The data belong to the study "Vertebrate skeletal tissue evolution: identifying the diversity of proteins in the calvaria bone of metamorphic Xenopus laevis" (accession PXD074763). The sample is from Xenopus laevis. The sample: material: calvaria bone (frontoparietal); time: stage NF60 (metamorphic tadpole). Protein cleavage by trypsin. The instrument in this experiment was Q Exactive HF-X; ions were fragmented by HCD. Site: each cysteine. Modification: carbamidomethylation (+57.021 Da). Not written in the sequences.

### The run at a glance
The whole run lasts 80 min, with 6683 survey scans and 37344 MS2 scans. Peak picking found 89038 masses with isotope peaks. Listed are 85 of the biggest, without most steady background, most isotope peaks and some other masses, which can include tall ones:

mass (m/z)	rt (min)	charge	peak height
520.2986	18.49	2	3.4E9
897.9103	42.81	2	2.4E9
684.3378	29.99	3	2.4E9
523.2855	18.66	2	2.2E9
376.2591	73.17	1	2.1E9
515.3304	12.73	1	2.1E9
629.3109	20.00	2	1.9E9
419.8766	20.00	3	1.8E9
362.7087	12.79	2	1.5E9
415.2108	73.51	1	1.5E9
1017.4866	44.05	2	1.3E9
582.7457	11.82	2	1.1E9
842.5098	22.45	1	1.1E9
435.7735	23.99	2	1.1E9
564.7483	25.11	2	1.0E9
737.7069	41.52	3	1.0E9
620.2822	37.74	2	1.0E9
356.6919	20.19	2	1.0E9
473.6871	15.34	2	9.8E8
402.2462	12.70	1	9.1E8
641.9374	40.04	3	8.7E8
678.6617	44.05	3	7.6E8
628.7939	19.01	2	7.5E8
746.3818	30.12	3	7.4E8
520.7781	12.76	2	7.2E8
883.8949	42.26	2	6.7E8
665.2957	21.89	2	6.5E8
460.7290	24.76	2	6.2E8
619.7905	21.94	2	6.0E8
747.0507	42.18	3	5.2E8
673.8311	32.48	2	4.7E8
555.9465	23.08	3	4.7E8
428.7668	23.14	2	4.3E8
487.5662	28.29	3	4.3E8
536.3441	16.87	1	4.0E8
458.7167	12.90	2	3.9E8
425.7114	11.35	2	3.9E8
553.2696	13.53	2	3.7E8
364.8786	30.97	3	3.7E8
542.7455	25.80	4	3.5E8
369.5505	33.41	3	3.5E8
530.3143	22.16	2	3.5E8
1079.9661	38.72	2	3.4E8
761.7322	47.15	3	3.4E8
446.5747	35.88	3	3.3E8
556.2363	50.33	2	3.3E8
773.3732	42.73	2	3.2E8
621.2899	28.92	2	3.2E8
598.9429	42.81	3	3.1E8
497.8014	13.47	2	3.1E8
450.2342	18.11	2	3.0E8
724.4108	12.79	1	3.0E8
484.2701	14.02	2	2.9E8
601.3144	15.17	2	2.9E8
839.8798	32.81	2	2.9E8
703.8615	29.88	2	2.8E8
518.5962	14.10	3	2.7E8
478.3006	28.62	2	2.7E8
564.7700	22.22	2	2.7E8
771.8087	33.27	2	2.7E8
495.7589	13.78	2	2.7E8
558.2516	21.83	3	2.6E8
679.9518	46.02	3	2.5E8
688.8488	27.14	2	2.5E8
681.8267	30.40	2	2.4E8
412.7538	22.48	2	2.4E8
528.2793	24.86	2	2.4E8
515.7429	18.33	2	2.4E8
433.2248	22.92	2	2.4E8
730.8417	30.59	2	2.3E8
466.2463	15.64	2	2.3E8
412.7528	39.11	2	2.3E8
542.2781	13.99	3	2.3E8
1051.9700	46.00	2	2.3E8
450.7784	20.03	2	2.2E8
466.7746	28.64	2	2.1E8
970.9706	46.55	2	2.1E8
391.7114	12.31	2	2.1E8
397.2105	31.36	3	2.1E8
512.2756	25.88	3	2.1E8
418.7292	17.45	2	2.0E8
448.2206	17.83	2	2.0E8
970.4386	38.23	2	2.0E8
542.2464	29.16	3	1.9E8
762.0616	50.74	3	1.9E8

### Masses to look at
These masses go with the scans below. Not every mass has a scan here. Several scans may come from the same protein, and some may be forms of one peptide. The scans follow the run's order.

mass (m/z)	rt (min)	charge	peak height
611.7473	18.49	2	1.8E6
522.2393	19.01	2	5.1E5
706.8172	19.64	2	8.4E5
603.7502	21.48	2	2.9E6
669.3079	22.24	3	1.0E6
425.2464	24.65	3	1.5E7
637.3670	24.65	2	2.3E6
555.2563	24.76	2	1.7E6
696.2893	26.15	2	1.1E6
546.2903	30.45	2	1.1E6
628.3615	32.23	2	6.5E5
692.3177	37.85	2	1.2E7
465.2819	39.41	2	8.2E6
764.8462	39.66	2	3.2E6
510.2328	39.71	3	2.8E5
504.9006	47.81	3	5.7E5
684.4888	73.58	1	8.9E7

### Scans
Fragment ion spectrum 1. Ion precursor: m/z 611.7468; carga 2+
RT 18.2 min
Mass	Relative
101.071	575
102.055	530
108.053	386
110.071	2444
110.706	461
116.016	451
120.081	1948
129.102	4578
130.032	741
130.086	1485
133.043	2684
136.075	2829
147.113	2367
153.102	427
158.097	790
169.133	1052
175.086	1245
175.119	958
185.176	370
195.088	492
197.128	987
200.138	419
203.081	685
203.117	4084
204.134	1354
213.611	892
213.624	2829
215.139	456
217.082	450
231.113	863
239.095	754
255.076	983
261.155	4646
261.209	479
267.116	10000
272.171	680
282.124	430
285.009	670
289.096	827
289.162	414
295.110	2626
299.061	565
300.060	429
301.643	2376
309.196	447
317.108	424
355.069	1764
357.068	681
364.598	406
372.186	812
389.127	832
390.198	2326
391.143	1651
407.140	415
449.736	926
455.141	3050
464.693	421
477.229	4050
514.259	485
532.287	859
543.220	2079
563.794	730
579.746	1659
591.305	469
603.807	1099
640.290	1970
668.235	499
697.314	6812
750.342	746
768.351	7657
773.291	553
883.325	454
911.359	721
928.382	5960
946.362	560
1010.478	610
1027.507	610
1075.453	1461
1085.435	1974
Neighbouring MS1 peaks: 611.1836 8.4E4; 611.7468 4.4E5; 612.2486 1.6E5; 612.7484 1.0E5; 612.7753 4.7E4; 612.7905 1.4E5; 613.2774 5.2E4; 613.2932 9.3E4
Interpreted peaks:
y1 +K	147.113
y2 +G	204.134
y3 +G	261.155
y4 +E	390.198
y5 +S	477.229
y6 +Y	640.290
y7 +G	697.314
y8 +A	768.351
y9 +C	928.382
y9^2	464.693
y10 +F	1075.453
b2 +M(+15.99)F	295.110
b3 +C	455.141
y1-H2O	129.102
y1-NH3	130.086
y4-H2O	372.186
y8-H2O	750.342
y9-NH3	911.359
b2-CH4SO	231.113
b3-CH4SO	391.143
a2	267.116
precursor-CH4SO^2	579.746
SE internal	217.082
CAG internal	289.096
immonium E	102.055
immonium F	120.081
immonium C(cam)	133.043
immonium Y	136.075
Best hit: M(+15.99)FCAGYSEGGK [0.99]

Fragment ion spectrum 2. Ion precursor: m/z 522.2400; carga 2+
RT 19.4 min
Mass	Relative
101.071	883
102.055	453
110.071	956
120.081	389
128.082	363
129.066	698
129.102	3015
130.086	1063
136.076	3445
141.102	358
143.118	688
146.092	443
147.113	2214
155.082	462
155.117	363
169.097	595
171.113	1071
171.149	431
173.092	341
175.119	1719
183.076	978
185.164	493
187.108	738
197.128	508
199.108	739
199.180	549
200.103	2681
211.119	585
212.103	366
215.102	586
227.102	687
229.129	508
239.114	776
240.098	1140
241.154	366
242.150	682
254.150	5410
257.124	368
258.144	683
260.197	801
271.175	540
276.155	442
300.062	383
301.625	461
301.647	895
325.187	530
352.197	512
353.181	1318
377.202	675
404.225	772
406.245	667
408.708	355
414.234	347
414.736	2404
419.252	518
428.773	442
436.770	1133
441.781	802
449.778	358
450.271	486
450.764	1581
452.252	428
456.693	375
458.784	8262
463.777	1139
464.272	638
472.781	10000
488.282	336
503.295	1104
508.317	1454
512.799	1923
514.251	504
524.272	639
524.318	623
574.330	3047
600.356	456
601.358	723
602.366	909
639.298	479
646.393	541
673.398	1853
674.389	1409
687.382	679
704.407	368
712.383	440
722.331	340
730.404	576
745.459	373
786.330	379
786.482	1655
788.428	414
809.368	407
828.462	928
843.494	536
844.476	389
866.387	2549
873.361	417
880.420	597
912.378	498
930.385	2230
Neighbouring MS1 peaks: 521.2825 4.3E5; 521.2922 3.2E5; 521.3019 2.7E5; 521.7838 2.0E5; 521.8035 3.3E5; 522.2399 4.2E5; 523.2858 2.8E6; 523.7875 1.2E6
Interpreted peaks:
y1 +K	147.113
y2 +E	276.155
y3 +T	377.202
y4 +F	524.272
y5 +D	639.298
y6 +M(+15.99)	786.330
y7 +S	873.361
y8 +G	930.385
b2 +IG	171.113
b3 +S	258.144
y1-H2O	129.102
y1-NH3	130.086
y6-CH4SO	722.331
y7-CH4SO	809.368
y8-CH4SO	866.387
y8-H2O	912.378
y8-H2O^2	456.693
a2	143.118
immonium E	102.055
immonium F	120.081
Best hit: IGSM(+15.99)DFTEK [0.90]

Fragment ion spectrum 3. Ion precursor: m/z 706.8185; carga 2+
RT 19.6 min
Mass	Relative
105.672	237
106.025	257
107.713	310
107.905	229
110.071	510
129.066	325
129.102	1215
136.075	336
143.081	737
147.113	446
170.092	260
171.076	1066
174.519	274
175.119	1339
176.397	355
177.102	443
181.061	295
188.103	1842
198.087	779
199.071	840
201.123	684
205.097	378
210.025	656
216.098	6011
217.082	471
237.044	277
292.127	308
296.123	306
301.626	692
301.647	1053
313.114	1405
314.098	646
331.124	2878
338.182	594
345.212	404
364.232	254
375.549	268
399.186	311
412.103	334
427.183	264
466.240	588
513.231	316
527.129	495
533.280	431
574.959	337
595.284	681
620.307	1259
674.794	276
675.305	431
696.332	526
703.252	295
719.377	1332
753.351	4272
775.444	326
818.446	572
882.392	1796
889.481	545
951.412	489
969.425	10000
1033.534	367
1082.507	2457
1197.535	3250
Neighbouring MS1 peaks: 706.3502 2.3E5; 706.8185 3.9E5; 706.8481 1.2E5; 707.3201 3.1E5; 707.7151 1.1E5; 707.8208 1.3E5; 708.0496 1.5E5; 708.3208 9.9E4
Interpreted peaks:
y1 +R	175.119
y2 +Y	338.182
y3 +Q	466.240
y4 +E	595.284
y5 +T	696.332
y6 +G	753.351
y7 +E	882.392
y8 +S	969.425
y9 +I	1082.507
y10 +D	1197.535
b2 +NT	216.098
b3 +D	331.124
y8-H2O	951.412
b2-H2O	198.087
b2-NH3	199.071
b3-H2O	313.114
b3-NH3	314.098
b4-NH3	427.183
b5-H2O	513.231
a2	188.103
IS internal	201.123
TD internal	217.082
QY internal	292.127
immonium Y	136.075
Best hit: NTDISEGTEQYR [0.99]

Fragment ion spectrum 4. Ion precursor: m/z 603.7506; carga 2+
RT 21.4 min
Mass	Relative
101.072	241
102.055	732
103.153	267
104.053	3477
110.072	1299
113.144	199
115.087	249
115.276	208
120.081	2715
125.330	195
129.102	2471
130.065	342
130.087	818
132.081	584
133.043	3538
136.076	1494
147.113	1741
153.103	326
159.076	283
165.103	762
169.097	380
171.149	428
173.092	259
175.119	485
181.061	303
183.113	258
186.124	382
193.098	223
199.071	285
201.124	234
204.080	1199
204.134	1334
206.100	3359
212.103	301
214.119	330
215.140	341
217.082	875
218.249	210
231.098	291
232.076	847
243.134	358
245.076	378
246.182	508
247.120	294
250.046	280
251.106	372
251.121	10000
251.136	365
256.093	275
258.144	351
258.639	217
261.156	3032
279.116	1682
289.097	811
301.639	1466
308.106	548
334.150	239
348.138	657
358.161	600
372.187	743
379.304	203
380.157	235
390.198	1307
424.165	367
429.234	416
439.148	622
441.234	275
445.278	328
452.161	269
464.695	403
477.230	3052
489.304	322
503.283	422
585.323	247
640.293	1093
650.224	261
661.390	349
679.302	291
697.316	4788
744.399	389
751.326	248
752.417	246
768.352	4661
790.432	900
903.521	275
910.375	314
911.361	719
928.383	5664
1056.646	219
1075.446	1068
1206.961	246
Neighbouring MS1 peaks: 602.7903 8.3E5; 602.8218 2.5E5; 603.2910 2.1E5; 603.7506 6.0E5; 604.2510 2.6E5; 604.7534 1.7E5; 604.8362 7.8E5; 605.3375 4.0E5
Against scan 1, this peptide measures about 15.99 Da lighter. Recurring here: scan 1's y4, y5, y6, y7, y8, y9, y9^2 and y10. Moved by the same mass: that scan's b2 to 279.116, b3 to 439.148.
Interpreted peaks:
y1 +K	147.113
y2 +G	204.134
y3 +G	261.156
y4 +E	390.198
y5 +S	477.230
y6 +Y	640.293
y7 +G	697.316
y8 +A	768.352
y9 +C	928.383
y9^2	464.695
y10 +F	1075.446
b2 +MF	279.116
b3 +C	439.148
y1-H2O	129.102
y1-NH3	130.087
y2-H2O	186.124
y4-H2O	372.187
y7-H2O	679.302
y8-NH3	751.326
y9-H2O	910.375
y9-NH3	911.361
a2	251.121
SE-H2O internal	199.071
CA-CO internal	204.080
SE internal	217.082
CA internal	232.076
CAG internal	289.097
FC internal	308.106
CAGY internal	452.161
immonium E	102.055
immonium M	104.053
immonium F	120.081
immonium C(cam)	133.043
immonium Y	136.076
Best hit: MFCAGYSEGGK [0.99]

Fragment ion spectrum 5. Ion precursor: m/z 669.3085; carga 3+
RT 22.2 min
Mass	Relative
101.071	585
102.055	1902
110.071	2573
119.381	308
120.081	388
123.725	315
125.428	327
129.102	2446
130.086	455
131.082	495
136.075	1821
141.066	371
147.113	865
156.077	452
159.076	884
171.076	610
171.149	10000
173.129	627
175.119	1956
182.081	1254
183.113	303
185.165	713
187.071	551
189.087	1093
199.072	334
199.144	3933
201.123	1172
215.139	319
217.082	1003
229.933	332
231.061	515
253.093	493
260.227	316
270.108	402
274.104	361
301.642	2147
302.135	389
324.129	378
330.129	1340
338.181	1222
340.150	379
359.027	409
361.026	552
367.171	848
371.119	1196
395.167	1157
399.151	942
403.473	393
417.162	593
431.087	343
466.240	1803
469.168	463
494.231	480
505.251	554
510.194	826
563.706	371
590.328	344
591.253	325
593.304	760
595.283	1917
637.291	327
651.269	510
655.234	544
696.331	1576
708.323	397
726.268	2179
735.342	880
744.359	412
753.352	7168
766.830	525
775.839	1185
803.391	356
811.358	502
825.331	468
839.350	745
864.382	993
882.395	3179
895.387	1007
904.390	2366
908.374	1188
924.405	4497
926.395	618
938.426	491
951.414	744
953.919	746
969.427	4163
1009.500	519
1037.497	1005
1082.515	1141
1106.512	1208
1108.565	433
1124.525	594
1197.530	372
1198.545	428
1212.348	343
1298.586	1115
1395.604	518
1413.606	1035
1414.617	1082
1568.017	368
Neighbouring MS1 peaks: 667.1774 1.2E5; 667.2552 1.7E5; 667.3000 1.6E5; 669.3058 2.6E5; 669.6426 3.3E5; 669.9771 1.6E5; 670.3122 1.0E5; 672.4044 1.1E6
Against scan 3, the neutral mass is about 593.28 Da heavier. The peaks in common include scan 3's y3, y4, y5, y6, y7, y8, y9 and y10. Shifted by that mass: scan 3's b3 to 924.405 (b9 here).
Interpreted peaks:
y1 +R	175.119
y2 +Y	338.181
y3 +Q	466.240
y4 +E	595.283
y5 +T	696.331
y6 +G	753.352
y7 +E	882.395
y8 +S	969.427
y9 +I	1082.515
y10 +D	1197.530
y11 +T	1298.586
y12 +N(+0.98)	1413.606
y13^2 +H	775.839
y16^2 +AGE	904.390
y17^2 +V	953.919
b2 +VV	199.144
b6	593.304
b9 +N(+0.98)TD	924.405
b10 +I	1037.497
b11 +S	1124.525
y6-H2O	735.342
y7-H2O	864.382
y8-H2O	951.414
y12-H2O	1395.604
y13-H2O^2	766.830
y16-H2O^2	895.387
b11-H2O	1106.512
a2	171.149
a10	1009.500
GT-CO internal	131.082
GT-H2O internal	141.066
GT internal	159.076
IS-CO internal	173.129
IS-H2O internal	183.113
GE internal	187.071
N(+0.98)T-CO internal	189.087
N(+0.98)T-H2O internal	199.072
IS internal	201.123
N(+0.98)T internal	217.082
HN(+0.98) internal	253.093
SEG internal	274.104
GEH internal	324.129
AGEH internal	395.167
EGTE internal	417.162
HN(+0.98)TD internal	469.168
immonium Q	101.071
immonium E	102.055
immonium H	110.071
immonium Y	136.075
y12 isotope	1414.617
Best hit: VVAGEHN(+0.98)TDISEGTEQYR [0.99]

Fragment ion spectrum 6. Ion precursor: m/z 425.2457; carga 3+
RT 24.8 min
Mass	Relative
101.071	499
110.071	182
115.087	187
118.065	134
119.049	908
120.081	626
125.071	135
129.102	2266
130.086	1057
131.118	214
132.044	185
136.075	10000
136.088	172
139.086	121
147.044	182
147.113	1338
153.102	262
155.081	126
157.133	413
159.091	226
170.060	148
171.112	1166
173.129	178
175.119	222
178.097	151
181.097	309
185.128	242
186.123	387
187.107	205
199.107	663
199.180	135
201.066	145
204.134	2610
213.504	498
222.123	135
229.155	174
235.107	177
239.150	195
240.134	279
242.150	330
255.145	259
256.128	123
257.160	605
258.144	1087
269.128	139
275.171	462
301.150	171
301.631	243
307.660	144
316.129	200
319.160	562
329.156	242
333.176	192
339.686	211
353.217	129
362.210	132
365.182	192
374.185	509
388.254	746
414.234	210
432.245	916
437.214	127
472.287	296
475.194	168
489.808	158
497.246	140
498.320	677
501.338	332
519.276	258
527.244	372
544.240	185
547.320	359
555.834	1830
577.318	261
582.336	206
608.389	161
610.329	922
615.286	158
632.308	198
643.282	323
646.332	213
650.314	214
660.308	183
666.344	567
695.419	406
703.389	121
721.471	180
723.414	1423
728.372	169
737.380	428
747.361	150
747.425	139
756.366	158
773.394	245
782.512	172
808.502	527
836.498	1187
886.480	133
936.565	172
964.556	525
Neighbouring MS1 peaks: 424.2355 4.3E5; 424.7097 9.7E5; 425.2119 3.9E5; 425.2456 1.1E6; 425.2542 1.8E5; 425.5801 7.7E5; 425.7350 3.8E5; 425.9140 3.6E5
Interpreted peaks:
y1 +K	147.113
y2 +Q	275.171
y3 +L	388.254
y4 +I	501.338
y7 +PAI	782.512
y9^2 +GR	498.320
y10^2 +N(+0.98)	555.834
b6	660.308
b7 +I	773.394
b8 +I	886.480
y1-H2O	129.102
y1-NH3	130.086
y2-H2O	257.160
y2-NH3	258.144
y9-NH3^2	489.808
y10-NH3^2	547.320
b4-NH3	475.194
b6-NH3	643.282
b7-NH3	756.366
N(+0.98)GR internal	329.156
immonium Q	101.071
immonium Y	136.075
Best hit: YN(+0.98)GRPAIILQK [0.99]

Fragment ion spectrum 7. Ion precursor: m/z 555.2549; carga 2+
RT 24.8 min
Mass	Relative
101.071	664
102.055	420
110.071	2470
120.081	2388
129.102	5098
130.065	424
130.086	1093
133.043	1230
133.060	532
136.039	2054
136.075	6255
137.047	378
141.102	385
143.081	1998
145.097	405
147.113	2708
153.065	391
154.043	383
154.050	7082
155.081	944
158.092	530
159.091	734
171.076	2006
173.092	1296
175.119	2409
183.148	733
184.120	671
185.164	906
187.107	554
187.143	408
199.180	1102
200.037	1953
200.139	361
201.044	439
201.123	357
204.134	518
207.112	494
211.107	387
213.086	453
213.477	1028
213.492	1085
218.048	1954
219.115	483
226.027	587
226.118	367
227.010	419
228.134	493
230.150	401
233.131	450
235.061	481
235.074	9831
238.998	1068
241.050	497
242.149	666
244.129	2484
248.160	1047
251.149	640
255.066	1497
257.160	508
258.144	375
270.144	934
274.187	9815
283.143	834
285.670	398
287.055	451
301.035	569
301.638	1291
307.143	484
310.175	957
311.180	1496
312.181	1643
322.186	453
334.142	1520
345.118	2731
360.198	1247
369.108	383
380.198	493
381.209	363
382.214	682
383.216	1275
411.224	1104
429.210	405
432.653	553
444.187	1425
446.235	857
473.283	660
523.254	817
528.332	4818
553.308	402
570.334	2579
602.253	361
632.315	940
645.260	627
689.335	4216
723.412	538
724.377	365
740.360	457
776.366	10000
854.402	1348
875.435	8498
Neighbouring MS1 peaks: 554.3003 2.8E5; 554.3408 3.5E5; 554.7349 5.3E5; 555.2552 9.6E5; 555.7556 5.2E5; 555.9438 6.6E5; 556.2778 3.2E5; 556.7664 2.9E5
Interpreted peaks:
y1 +R	175.119
y2 +V	274.187
y4 +GD	446.235
y5 +W	632.315
y6 +G	689.335
y7 +S	776.366
y8 +V	875.435
b2 +SM(+15.99)	235.074
b3 +V	334.142
y1-NH3	158.092
y2-NH3	257.160
y4-NH3	429.210
b2-CH4SO	171.076
b3-CH4SO	270.144
precursor-CH4SO^2	523.254
VSG-H2O internal	226.118
VSG internal	244.129
immonium W	159.091
Best hit: SM(+15.99)VSGWGDVR [0.99]

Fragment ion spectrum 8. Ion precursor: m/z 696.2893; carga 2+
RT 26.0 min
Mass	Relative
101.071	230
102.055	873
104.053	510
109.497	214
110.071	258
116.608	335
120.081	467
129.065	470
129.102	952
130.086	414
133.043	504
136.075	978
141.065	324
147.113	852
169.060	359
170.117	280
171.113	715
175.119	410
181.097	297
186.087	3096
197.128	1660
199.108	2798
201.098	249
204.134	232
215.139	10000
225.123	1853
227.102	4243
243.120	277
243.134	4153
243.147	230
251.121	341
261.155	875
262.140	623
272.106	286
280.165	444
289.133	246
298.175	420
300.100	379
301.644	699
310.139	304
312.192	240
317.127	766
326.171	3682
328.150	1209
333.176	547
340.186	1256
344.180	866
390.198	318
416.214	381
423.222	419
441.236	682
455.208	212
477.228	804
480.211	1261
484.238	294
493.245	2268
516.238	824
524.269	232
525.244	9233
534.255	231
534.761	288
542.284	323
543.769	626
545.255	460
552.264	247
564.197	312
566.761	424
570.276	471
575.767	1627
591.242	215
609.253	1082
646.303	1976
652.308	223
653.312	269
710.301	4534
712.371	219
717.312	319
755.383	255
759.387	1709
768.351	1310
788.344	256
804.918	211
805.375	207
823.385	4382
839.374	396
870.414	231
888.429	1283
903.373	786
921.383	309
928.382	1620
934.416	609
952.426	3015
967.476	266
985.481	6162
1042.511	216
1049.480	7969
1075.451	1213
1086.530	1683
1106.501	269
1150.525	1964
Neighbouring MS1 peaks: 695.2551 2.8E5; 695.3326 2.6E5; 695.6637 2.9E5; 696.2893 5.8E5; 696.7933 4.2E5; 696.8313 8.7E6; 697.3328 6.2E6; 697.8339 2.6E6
Compared with scan 4, this peptide measures about 185.08 Da heavier. The peaks in common include scan 4's y1, y2, y3, y4, y5, y8, y9 and y10.
Interpreted peaks:
y1 +K	147.113
y2 +G	204.134
y3 +G	261.155
y4 +E	390.198
y5 +S	477.228
y8 +AGY	768.351
y9 +C	928.382
y10 +F	1075.451
b2 +AN	186.087
b3 +M	317.127
y1-H2O	129.102
y1-NH3	130.086
b2-NH3	169.060
b3-NH3	300.100
a3	289.133
immonium E	102.055
immonium M	104.053
immonium F	120.081
immonium C(cam)	133.043
immonium Y	136.075
Best hit: ANMFCAGYSEGGK [0.90]

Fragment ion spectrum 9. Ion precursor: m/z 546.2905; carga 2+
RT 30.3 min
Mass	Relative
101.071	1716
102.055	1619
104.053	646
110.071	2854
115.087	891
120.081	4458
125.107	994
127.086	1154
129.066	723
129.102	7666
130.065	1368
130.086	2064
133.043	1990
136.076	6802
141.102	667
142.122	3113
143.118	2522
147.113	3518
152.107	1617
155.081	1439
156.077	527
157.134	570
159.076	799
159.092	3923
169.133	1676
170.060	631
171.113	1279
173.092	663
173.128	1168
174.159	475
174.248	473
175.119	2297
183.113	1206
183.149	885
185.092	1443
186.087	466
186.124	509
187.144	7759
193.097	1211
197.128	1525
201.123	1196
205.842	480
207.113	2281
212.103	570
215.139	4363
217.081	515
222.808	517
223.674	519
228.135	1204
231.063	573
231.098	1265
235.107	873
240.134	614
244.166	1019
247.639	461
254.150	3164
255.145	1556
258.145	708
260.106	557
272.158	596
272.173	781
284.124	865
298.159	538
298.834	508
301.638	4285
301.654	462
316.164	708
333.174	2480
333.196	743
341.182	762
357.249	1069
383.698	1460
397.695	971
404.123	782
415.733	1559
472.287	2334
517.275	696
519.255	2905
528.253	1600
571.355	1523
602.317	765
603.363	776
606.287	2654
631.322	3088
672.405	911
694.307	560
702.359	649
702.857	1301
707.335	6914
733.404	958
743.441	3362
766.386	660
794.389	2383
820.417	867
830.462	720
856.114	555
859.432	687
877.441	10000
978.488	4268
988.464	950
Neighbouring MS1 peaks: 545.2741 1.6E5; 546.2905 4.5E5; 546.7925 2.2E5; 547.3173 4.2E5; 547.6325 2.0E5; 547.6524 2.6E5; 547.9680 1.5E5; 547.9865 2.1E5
Interpreted peaks:
y1 +K	147.113
y3 +GE	333.174
y4 +W	519.255
y5 +S	606.287
y6 +T	707.335
y7 +I	820.417
y8 +G	877.441
y9 +T	978.488
b2 +LT	215.139
b3 +G	272.158
y1-H2O	129.102
y1-NH3	130.086
y2-H2O	258.145
y8-H2O	859.432
b2-H2O	197.128
b3-H2O	254.150
a2	187.144
a3	244.166
immonium E	102.055
immonium W	159.092
Best hit: LTGITSWGEK [0.99]

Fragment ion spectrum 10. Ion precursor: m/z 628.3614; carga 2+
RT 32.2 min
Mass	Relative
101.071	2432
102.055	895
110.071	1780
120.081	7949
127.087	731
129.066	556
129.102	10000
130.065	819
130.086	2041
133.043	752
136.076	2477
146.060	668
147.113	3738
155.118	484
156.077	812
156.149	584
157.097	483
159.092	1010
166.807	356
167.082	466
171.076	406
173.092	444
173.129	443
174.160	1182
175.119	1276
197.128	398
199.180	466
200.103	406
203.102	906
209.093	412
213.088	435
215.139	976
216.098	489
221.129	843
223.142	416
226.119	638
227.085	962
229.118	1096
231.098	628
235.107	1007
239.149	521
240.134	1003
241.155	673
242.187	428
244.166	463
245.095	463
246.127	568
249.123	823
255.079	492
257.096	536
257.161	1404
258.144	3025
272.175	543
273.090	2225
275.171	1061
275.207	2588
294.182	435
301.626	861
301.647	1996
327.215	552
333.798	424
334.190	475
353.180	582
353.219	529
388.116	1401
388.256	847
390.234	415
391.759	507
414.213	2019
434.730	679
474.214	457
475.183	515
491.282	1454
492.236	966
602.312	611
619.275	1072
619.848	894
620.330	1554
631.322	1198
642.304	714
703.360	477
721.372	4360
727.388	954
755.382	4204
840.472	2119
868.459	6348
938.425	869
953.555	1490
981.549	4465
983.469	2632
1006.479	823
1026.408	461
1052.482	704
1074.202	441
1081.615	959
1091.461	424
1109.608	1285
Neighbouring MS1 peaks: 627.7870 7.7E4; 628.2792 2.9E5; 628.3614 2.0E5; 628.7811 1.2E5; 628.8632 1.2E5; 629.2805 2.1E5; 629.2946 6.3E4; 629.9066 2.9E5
Relative to scan 6, this peptide measures about 18.01 Da lighter. The peaks in common include that scan's y1, y2 and y3. Shifted by that mass: scan 6's b6 to 642.304, b7 to 755.382, b8 to 868.459.
Interpreted peaks:
y1 +K	147.113
y2 +Q	275.171
y3 +L	388.256
y7^2	391.759
b4	474.214
b6 +PA	642.304
b7 +I	755.382
b8 +I	868.459
b9 +L	981.549
b9^2	491.282
b10 +Q	1109.608
y1-H2O	129.102
y1-NH3	130.086
y2-H2O	257.161
y2-NH3	258.144
a7	727.388
a8	840.472
a9	953.555
a10	1081.615
precursor-NH3^2	619.848
immonium Q	101.071
immonium Y	136.076
Best hit: YN(-17.03)GRPAIILQK [0.70]

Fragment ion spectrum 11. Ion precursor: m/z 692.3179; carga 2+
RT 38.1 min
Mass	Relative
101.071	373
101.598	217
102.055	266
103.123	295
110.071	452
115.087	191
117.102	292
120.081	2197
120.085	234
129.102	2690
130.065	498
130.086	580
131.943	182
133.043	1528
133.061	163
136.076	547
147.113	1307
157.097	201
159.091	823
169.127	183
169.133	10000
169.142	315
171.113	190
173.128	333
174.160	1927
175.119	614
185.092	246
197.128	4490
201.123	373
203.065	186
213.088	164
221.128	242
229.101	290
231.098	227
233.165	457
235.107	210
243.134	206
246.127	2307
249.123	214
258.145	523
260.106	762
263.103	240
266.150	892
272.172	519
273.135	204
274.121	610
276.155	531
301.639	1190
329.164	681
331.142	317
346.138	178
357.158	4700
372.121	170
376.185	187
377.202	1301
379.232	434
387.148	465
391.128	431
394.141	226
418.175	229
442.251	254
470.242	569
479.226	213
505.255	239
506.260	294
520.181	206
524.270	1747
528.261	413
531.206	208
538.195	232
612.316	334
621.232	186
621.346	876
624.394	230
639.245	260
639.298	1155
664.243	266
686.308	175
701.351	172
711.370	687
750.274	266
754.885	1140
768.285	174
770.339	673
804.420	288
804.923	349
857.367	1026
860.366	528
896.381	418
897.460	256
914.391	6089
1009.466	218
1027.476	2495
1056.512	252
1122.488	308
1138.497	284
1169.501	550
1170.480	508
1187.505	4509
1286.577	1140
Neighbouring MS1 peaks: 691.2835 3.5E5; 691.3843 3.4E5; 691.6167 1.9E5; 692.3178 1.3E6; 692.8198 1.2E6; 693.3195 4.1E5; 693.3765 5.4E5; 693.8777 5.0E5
Relative to scan 2, the neutral mass is about 340.16 Da heavier. The peaks in common include scan 2's y1, y2, y3, y4 and y5.
Interpreted peaks:
y1 +K	147.113
y2 +E	276.155
y3 +T	377.202
y4 +F	524.270
y5 +D	639.298
y6 +M	770.339
y7 +S	857.367
y8 +G	914.391
y9 +I	1027.476
y10 +C	1187.505
y11 +V	1286.577
b2 +PV	197.128
b3 +C	357.158
b4 +I	470.242
b8	860.366
y1-H2O	129.102
y1-NH3	130.086
y2-H2O	258.145
y4-H2O	506.260
y8-H2O	896.381
y9-H2O	1009.466
y10-H2O	1169.501
y10-NH3	1170.480
a2	169.133
a3	329.164
a4	442.251
IG internal	171.113
TE-H2O internal	213.088
FT-CO internal	221.128
TE internal	231.098
DF-CO internal	235.107
CI-CO internal	246.127
FT internal	249.123
VC internal	260.106
DF internal	263.103
CI internal	274.121
CIG internal	331.142
GSMD internal	391.128
MDF internal	394.141
CIGS internal	418.175
immonium E	102.055
immonium F	120.081
immonium C(cam)	133.043
Best hit: PVCIGSMDFTEK [0.99]

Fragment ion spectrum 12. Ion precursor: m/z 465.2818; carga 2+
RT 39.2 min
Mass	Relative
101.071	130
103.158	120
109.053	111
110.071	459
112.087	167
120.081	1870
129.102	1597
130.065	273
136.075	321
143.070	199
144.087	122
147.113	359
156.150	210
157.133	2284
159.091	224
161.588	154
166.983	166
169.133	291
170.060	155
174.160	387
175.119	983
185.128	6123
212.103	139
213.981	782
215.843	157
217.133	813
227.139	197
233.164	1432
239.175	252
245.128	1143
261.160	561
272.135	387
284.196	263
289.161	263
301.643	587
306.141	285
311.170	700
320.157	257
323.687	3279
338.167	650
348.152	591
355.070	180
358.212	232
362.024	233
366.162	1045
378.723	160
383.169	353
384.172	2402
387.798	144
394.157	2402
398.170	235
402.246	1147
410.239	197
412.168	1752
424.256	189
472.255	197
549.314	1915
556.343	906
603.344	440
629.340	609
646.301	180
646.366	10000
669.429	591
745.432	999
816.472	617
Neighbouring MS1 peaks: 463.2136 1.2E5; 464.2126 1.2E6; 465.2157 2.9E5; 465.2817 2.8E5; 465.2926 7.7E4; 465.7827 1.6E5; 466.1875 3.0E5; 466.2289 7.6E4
Interpreted peaks:
y1 +R	175.119
y2 +N	289.161
y3 +I	402.246
y4 +F	549.314
y5 +P	646.366
y5^2	323.687
y6 +V	745.432
y7 +A	816.472
b2 +LA	185.128
b3 +V	284.196
y2-NH3	272.135
y5-NH3	629.340
a2	157.133
PF-CO internal	217.133
FI-CO internal	233.164
PF internal	245.128
FI internal	261.160
PFI internal	358.212
PFIN internal	472.255
immonium R-NH3	112.087
immonium F	120.081
Best hit: LAVPFINR [0.99]

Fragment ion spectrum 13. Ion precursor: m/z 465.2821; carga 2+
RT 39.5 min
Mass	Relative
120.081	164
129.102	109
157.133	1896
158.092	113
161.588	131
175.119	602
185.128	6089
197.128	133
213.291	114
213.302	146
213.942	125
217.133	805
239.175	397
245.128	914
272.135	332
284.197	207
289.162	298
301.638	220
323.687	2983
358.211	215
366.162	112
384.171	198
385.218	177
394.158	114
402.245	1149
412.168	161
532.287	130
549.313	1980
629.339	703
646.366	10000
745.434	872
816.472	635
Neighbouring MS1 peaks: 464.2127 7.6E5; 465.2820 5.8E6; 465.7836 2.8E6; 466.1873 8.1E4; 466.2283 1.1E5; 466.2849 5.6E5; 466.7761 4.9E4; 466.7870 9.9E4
Same precursor as scan 12 and at about the same time. Shared peaks include scan 12's y1, y2, y3, y4, y5, y5^2, y6 and y7.
Interpreted peaks:
y1 +R	175.119
y2 +N	289.162
y3 +I	402.245
y4 +F	549.313
y5 +P	646.366
y5^2	323.687
y6 +V	745.434
y7 +A	816.472
b2 +LA	185.128
b3 +V	284.197
y1-NH3	158.092
y2-NH3	272.135
y3-NH3	385.218
y4-NH3	532.287
y5-NH3	629.339
a2	157.133
VP internal	197.128
PF-CO internal	217.133
PF internal	245.128
PFI internal	358.211
immonium F	120.081
Best hit: LAVPFINR [0.99]

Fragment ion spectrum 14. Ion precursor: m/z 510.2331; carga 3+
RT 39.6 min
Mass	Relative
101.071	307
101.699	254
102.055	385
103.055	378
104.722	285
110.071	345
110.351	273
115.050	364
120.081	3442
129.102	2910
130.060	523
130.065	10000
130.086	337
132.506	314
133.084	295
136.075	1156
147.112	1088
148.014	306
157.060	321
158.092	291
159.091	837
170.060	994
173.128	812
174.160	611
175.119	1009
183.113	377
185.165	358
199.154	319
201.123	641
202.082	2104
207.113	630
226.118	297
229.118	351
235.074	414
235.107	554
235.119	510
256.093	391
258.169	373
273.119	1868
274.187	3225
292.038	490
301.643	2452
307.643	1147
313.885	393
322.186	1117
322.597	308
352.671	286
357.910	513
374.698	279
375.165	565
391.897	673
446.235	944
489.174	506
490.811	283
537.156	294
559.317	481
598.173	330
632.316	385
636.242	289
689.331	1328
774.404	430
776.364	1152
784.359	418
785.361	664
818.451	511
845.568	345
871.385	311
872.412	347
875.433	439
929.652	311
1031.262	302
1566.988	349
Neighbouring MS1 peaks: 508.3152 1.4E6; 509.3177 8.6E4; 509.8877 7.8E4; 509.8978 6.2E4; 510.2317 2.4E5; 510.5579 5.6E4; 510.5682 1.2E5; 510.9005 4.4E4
Relative to scan 7, the neutral mass is about 419.18 Da heavier. Recurring here: scan 7's y1, y2, y4, y5, y6, y7 and y8.
Interpreted peaks:
y1 +R	175.119
y2 +V	274.187
y4 +GD	446.235
y5 +W	632.316
y6 +G	689.331
y7 +S	776.364
y8 +V	875.433
b2 +SN	202.082
b3 +A	273.119
y1-NH3	158.092
b3-NH3	256.093
b6-H2O	636.242
immonium F	120.081
immonium W	159.091
Best hit: SNAFSM(+15.99)VSGWGDVR [0.99]

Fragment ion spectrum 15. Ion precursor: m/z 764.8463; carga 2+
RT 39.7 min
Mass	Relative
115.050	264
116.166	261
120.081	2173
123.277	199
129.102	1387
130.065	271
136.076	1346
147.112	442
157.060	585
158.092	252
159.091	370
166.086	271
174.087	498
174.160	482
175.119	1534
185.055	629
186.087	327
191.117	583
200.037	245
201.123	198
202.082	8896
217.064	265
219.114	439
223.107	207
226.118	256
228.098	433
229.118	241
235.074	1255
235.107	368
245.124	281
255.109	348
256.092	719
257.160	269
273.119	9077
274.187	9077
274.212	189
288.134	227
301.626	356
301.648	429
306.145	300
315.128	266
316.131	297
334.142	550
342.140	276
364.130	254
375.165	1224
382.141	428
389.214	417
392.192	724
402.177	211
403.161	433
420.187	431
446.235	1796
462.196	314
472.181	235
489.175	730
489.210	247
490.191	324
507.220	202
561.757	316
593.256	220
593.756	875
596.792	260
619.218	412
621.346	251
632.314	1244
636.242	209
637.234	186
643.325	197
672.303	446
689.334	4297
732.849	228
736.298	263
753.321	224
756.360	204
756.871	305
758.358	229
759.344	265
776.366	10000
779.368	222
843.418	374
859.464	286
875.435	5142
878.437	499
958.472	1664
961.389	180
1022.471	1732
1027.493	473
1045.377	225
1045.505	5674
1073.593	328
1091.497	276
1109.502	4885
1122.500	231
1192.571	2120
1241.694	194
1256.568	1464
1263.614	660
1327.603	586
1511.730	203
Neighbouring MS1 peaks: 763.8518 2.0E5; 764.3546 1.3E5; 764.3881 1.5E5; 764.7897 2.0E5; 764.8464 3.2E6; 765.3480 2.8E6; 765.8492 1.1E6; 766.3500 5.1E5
Same neutral mass as scan 14, in a different charge state and at about the same time. Recurring here: scan 14's b3, y1, y2, y4, y5, y6, y7 and y8.
Interpreted peaks:
y1 +R	175.119
y2 +V	274.187
y3 +D	389.214
y4 +G	446.235
y5 +W	632.314
y6 +G	689.334
y7 +S	776.366
y8 +V	875.435
y9 +M(+15.99)	1022.471
y10 +S	1109.502
y11 +F	1256.568
y12 +A	1327.603
b2 +SN	202.082
b3 +A	273.119
b4 +F	420.187
b5 +S	507.220
b7 +M(+15.99)V	753.321
y1-NH3	158.092
y2-NH3	257.160
y6-NH3	672.303
y7-H2O	758.358
y7-NH3	759.344
y9-CH4SO	958.472
y10-CH4SO	1045.505
y10-H2O	1091.497
y11-CH4SO	1192.571
y12-CH4SO	1263.614
b2-NH3	185.055
b3-H2O	255.109
b3-NH3	256.092
b4-H2O	402.177
b4-NH3	403.161
b5-H2O	489.210
b5-NH3	490.191
b6-H2O	636.242
b7-NH3	736.298
a2	174.087
a3	245.124
a4	392.192
precursor-CH4SO^2	732.849
NA internal	186.087
AF-CO internal	191.117
SM(+15.99)-H2O internal	217.064
AF internal	219.114
SM(+15.99) internal	235.074
FS internal	235.107
AFS-H2O internal	288.134
AFS internal	306.145
SM(+15.99)V-H2O internal	316.131
SM(+15.99)V internal	334.142
FSM(+15.99)-H2O internal	364.130
FSM(+15.99) internal	382.141
immonium F	120.081
immonium W	159.091
Best hit: SNAFSM(+15.99)VSGWGDVR [0.99]

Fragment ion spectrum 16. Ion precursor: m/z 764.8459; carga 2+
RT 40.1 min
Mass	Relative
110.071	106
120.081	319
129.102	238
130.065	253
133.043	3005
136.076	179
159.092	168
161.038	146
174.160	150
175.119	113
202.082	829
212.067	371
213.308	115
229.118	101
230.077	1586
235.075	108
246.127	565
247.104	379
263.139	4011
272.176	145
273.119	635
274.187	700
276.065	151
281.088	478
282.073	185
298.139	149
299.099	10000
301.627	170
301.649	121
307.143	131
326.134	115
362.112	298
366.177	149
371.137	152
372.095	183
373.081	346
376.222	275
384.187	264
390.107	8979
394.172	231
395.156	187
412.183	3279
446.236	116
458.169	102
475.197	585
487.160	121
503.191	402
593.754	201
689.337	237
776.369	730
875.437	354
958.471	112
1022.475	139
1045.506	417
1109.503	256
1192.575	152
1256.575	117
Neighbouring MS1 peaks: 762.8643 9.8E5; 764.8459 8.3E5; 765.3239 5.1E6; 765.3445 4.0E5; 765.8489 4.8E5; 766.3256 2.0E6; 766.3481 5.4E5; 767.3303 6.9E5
Same neutral mass as scan 14, in a different charge state and at about the same time. The peaks in common include that scan's b2, b3, y1, y2, y4, y6, y7 and y8.
Interpreted peaks:
y1 +R	175.119
y2 +V	274.187
y4 +GD	446.236
y6 +GW	689.337
y7 +S	776.369
y8 +V	875.437
y9 +M(+15.99)	1022.475
y10 +S	1109.503
y11 +F	1256.575
b2 +SN	202.082
b3 +A	273.119
y9-CH4SO	958.471
y10-CH4SO	1045.506
y11-CH4SO	1192.575
immonium F	120.081
immonium W	159.092
Best hit: SNAFSM(+15.99)VSGWGDVR [0.90]

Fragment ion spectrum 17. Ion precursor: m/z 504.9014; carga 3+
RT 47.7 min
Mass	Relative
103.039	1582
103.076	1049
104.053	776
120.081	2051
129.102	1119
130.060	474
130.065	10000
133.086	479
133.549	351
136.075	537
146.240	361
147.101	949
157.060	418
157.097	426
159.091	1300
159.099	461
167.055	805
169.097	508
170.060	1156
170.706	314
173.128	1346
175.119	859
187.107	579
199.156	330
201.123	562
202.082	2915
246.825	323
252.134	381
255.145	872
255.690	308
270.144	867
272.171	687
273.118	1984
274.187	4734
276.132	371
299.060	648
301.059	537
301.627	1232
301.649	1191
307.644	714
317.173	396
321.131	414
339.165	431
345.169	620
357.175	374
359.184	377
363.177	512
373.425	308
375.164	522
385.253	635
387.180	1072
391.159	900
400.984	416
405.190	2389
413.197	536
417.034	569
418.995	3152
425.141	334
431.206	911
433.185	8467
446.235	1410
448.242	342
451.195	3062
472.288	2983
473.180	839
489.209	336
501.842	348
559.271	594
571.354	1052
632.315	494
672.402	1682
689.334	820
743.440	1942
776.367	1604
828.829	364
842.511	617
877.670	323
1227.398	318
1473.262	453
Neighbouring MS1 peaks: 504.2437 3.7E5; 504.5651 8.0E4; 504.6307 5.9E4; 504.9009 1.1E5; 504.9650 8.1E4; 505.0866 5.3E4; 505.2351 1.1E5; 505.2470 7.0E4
Against scan 16, the neutral mass is about 15.99 Da lighter. Recurring here: that scan's b2, b3, y1, y2, y4, y6 and y7.
Interpreted peaks:
y1 +R	175.119
y2 +V	274.187
y4 +GD	446.235
y5 +W	632.315
y6 +G	689.334
y6^2	345.169
y7 +S	776.367
b2 +SN	202.082
b3 +A	273.118
b5-H2O	489.209
immonium M	104.053
immonium F	120.081
immonium W	159.091
Best hit: SNAFSMVSGWGDVR [0.99]

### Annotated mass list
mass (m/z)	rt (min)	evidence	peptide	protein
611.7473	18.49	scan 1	M(+15.99)FCAGYSEGGK	f9.S
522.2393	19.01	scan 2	IGSM(+15.99)DFTEK	f9.S
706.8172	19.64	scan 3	NTDISEGTEQYR	f9.S
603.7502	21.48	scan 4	MFCAGYSEGGK	f9.S
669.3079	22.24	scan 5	VVAGEHN(+0.98)TDISEGTEQYR	f9.S
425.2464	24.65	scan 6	YN(+0.98)GRPAIILQK	f9.S
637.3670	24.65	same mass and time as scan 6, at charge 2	YN(+0.98)GRPAIILQK	f9.S
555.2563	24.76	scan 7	SM(+15.99)VSGWGDVR	f9.S
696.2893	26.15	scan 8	ANMFCAGYSEGGK	f9.S
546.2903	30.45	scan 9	LTGITSWGEK	f9.S
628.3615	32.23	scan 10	YN(-17.03)GRPAIILQK (uncertain)	f9.S, if the peptide is right
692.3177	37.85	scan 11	PVCIGSMDFTEK	f9.S
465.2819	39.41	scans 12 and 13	LAVPFINR	f9.S
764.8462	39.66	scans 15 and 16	SNAFSM(+15.99)VSGWGDVR	f9.S
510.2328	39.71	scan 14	SNAFSM(+15.99)VSGWGDVR	f9.S
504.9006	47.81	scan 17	SNAFSMVSGWGDVR	f9.S
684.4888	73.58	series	likely an ethoxylated polymer, one of a series 44.026 Da apart in neutral mass	-

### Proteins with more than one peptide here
- Scans 1, 2, 3, 4, 5, 6, 7, 8, 9, 11, 12, 13, 14, 15, 16 and 17: 11 peptides of Coagulation factor IX (f9.S, A4VCE8). These scans cover residues 276-293, 332-343, 347-379, 392-404 and 425-434 of its 461 residues. Scan 10 may belong here too.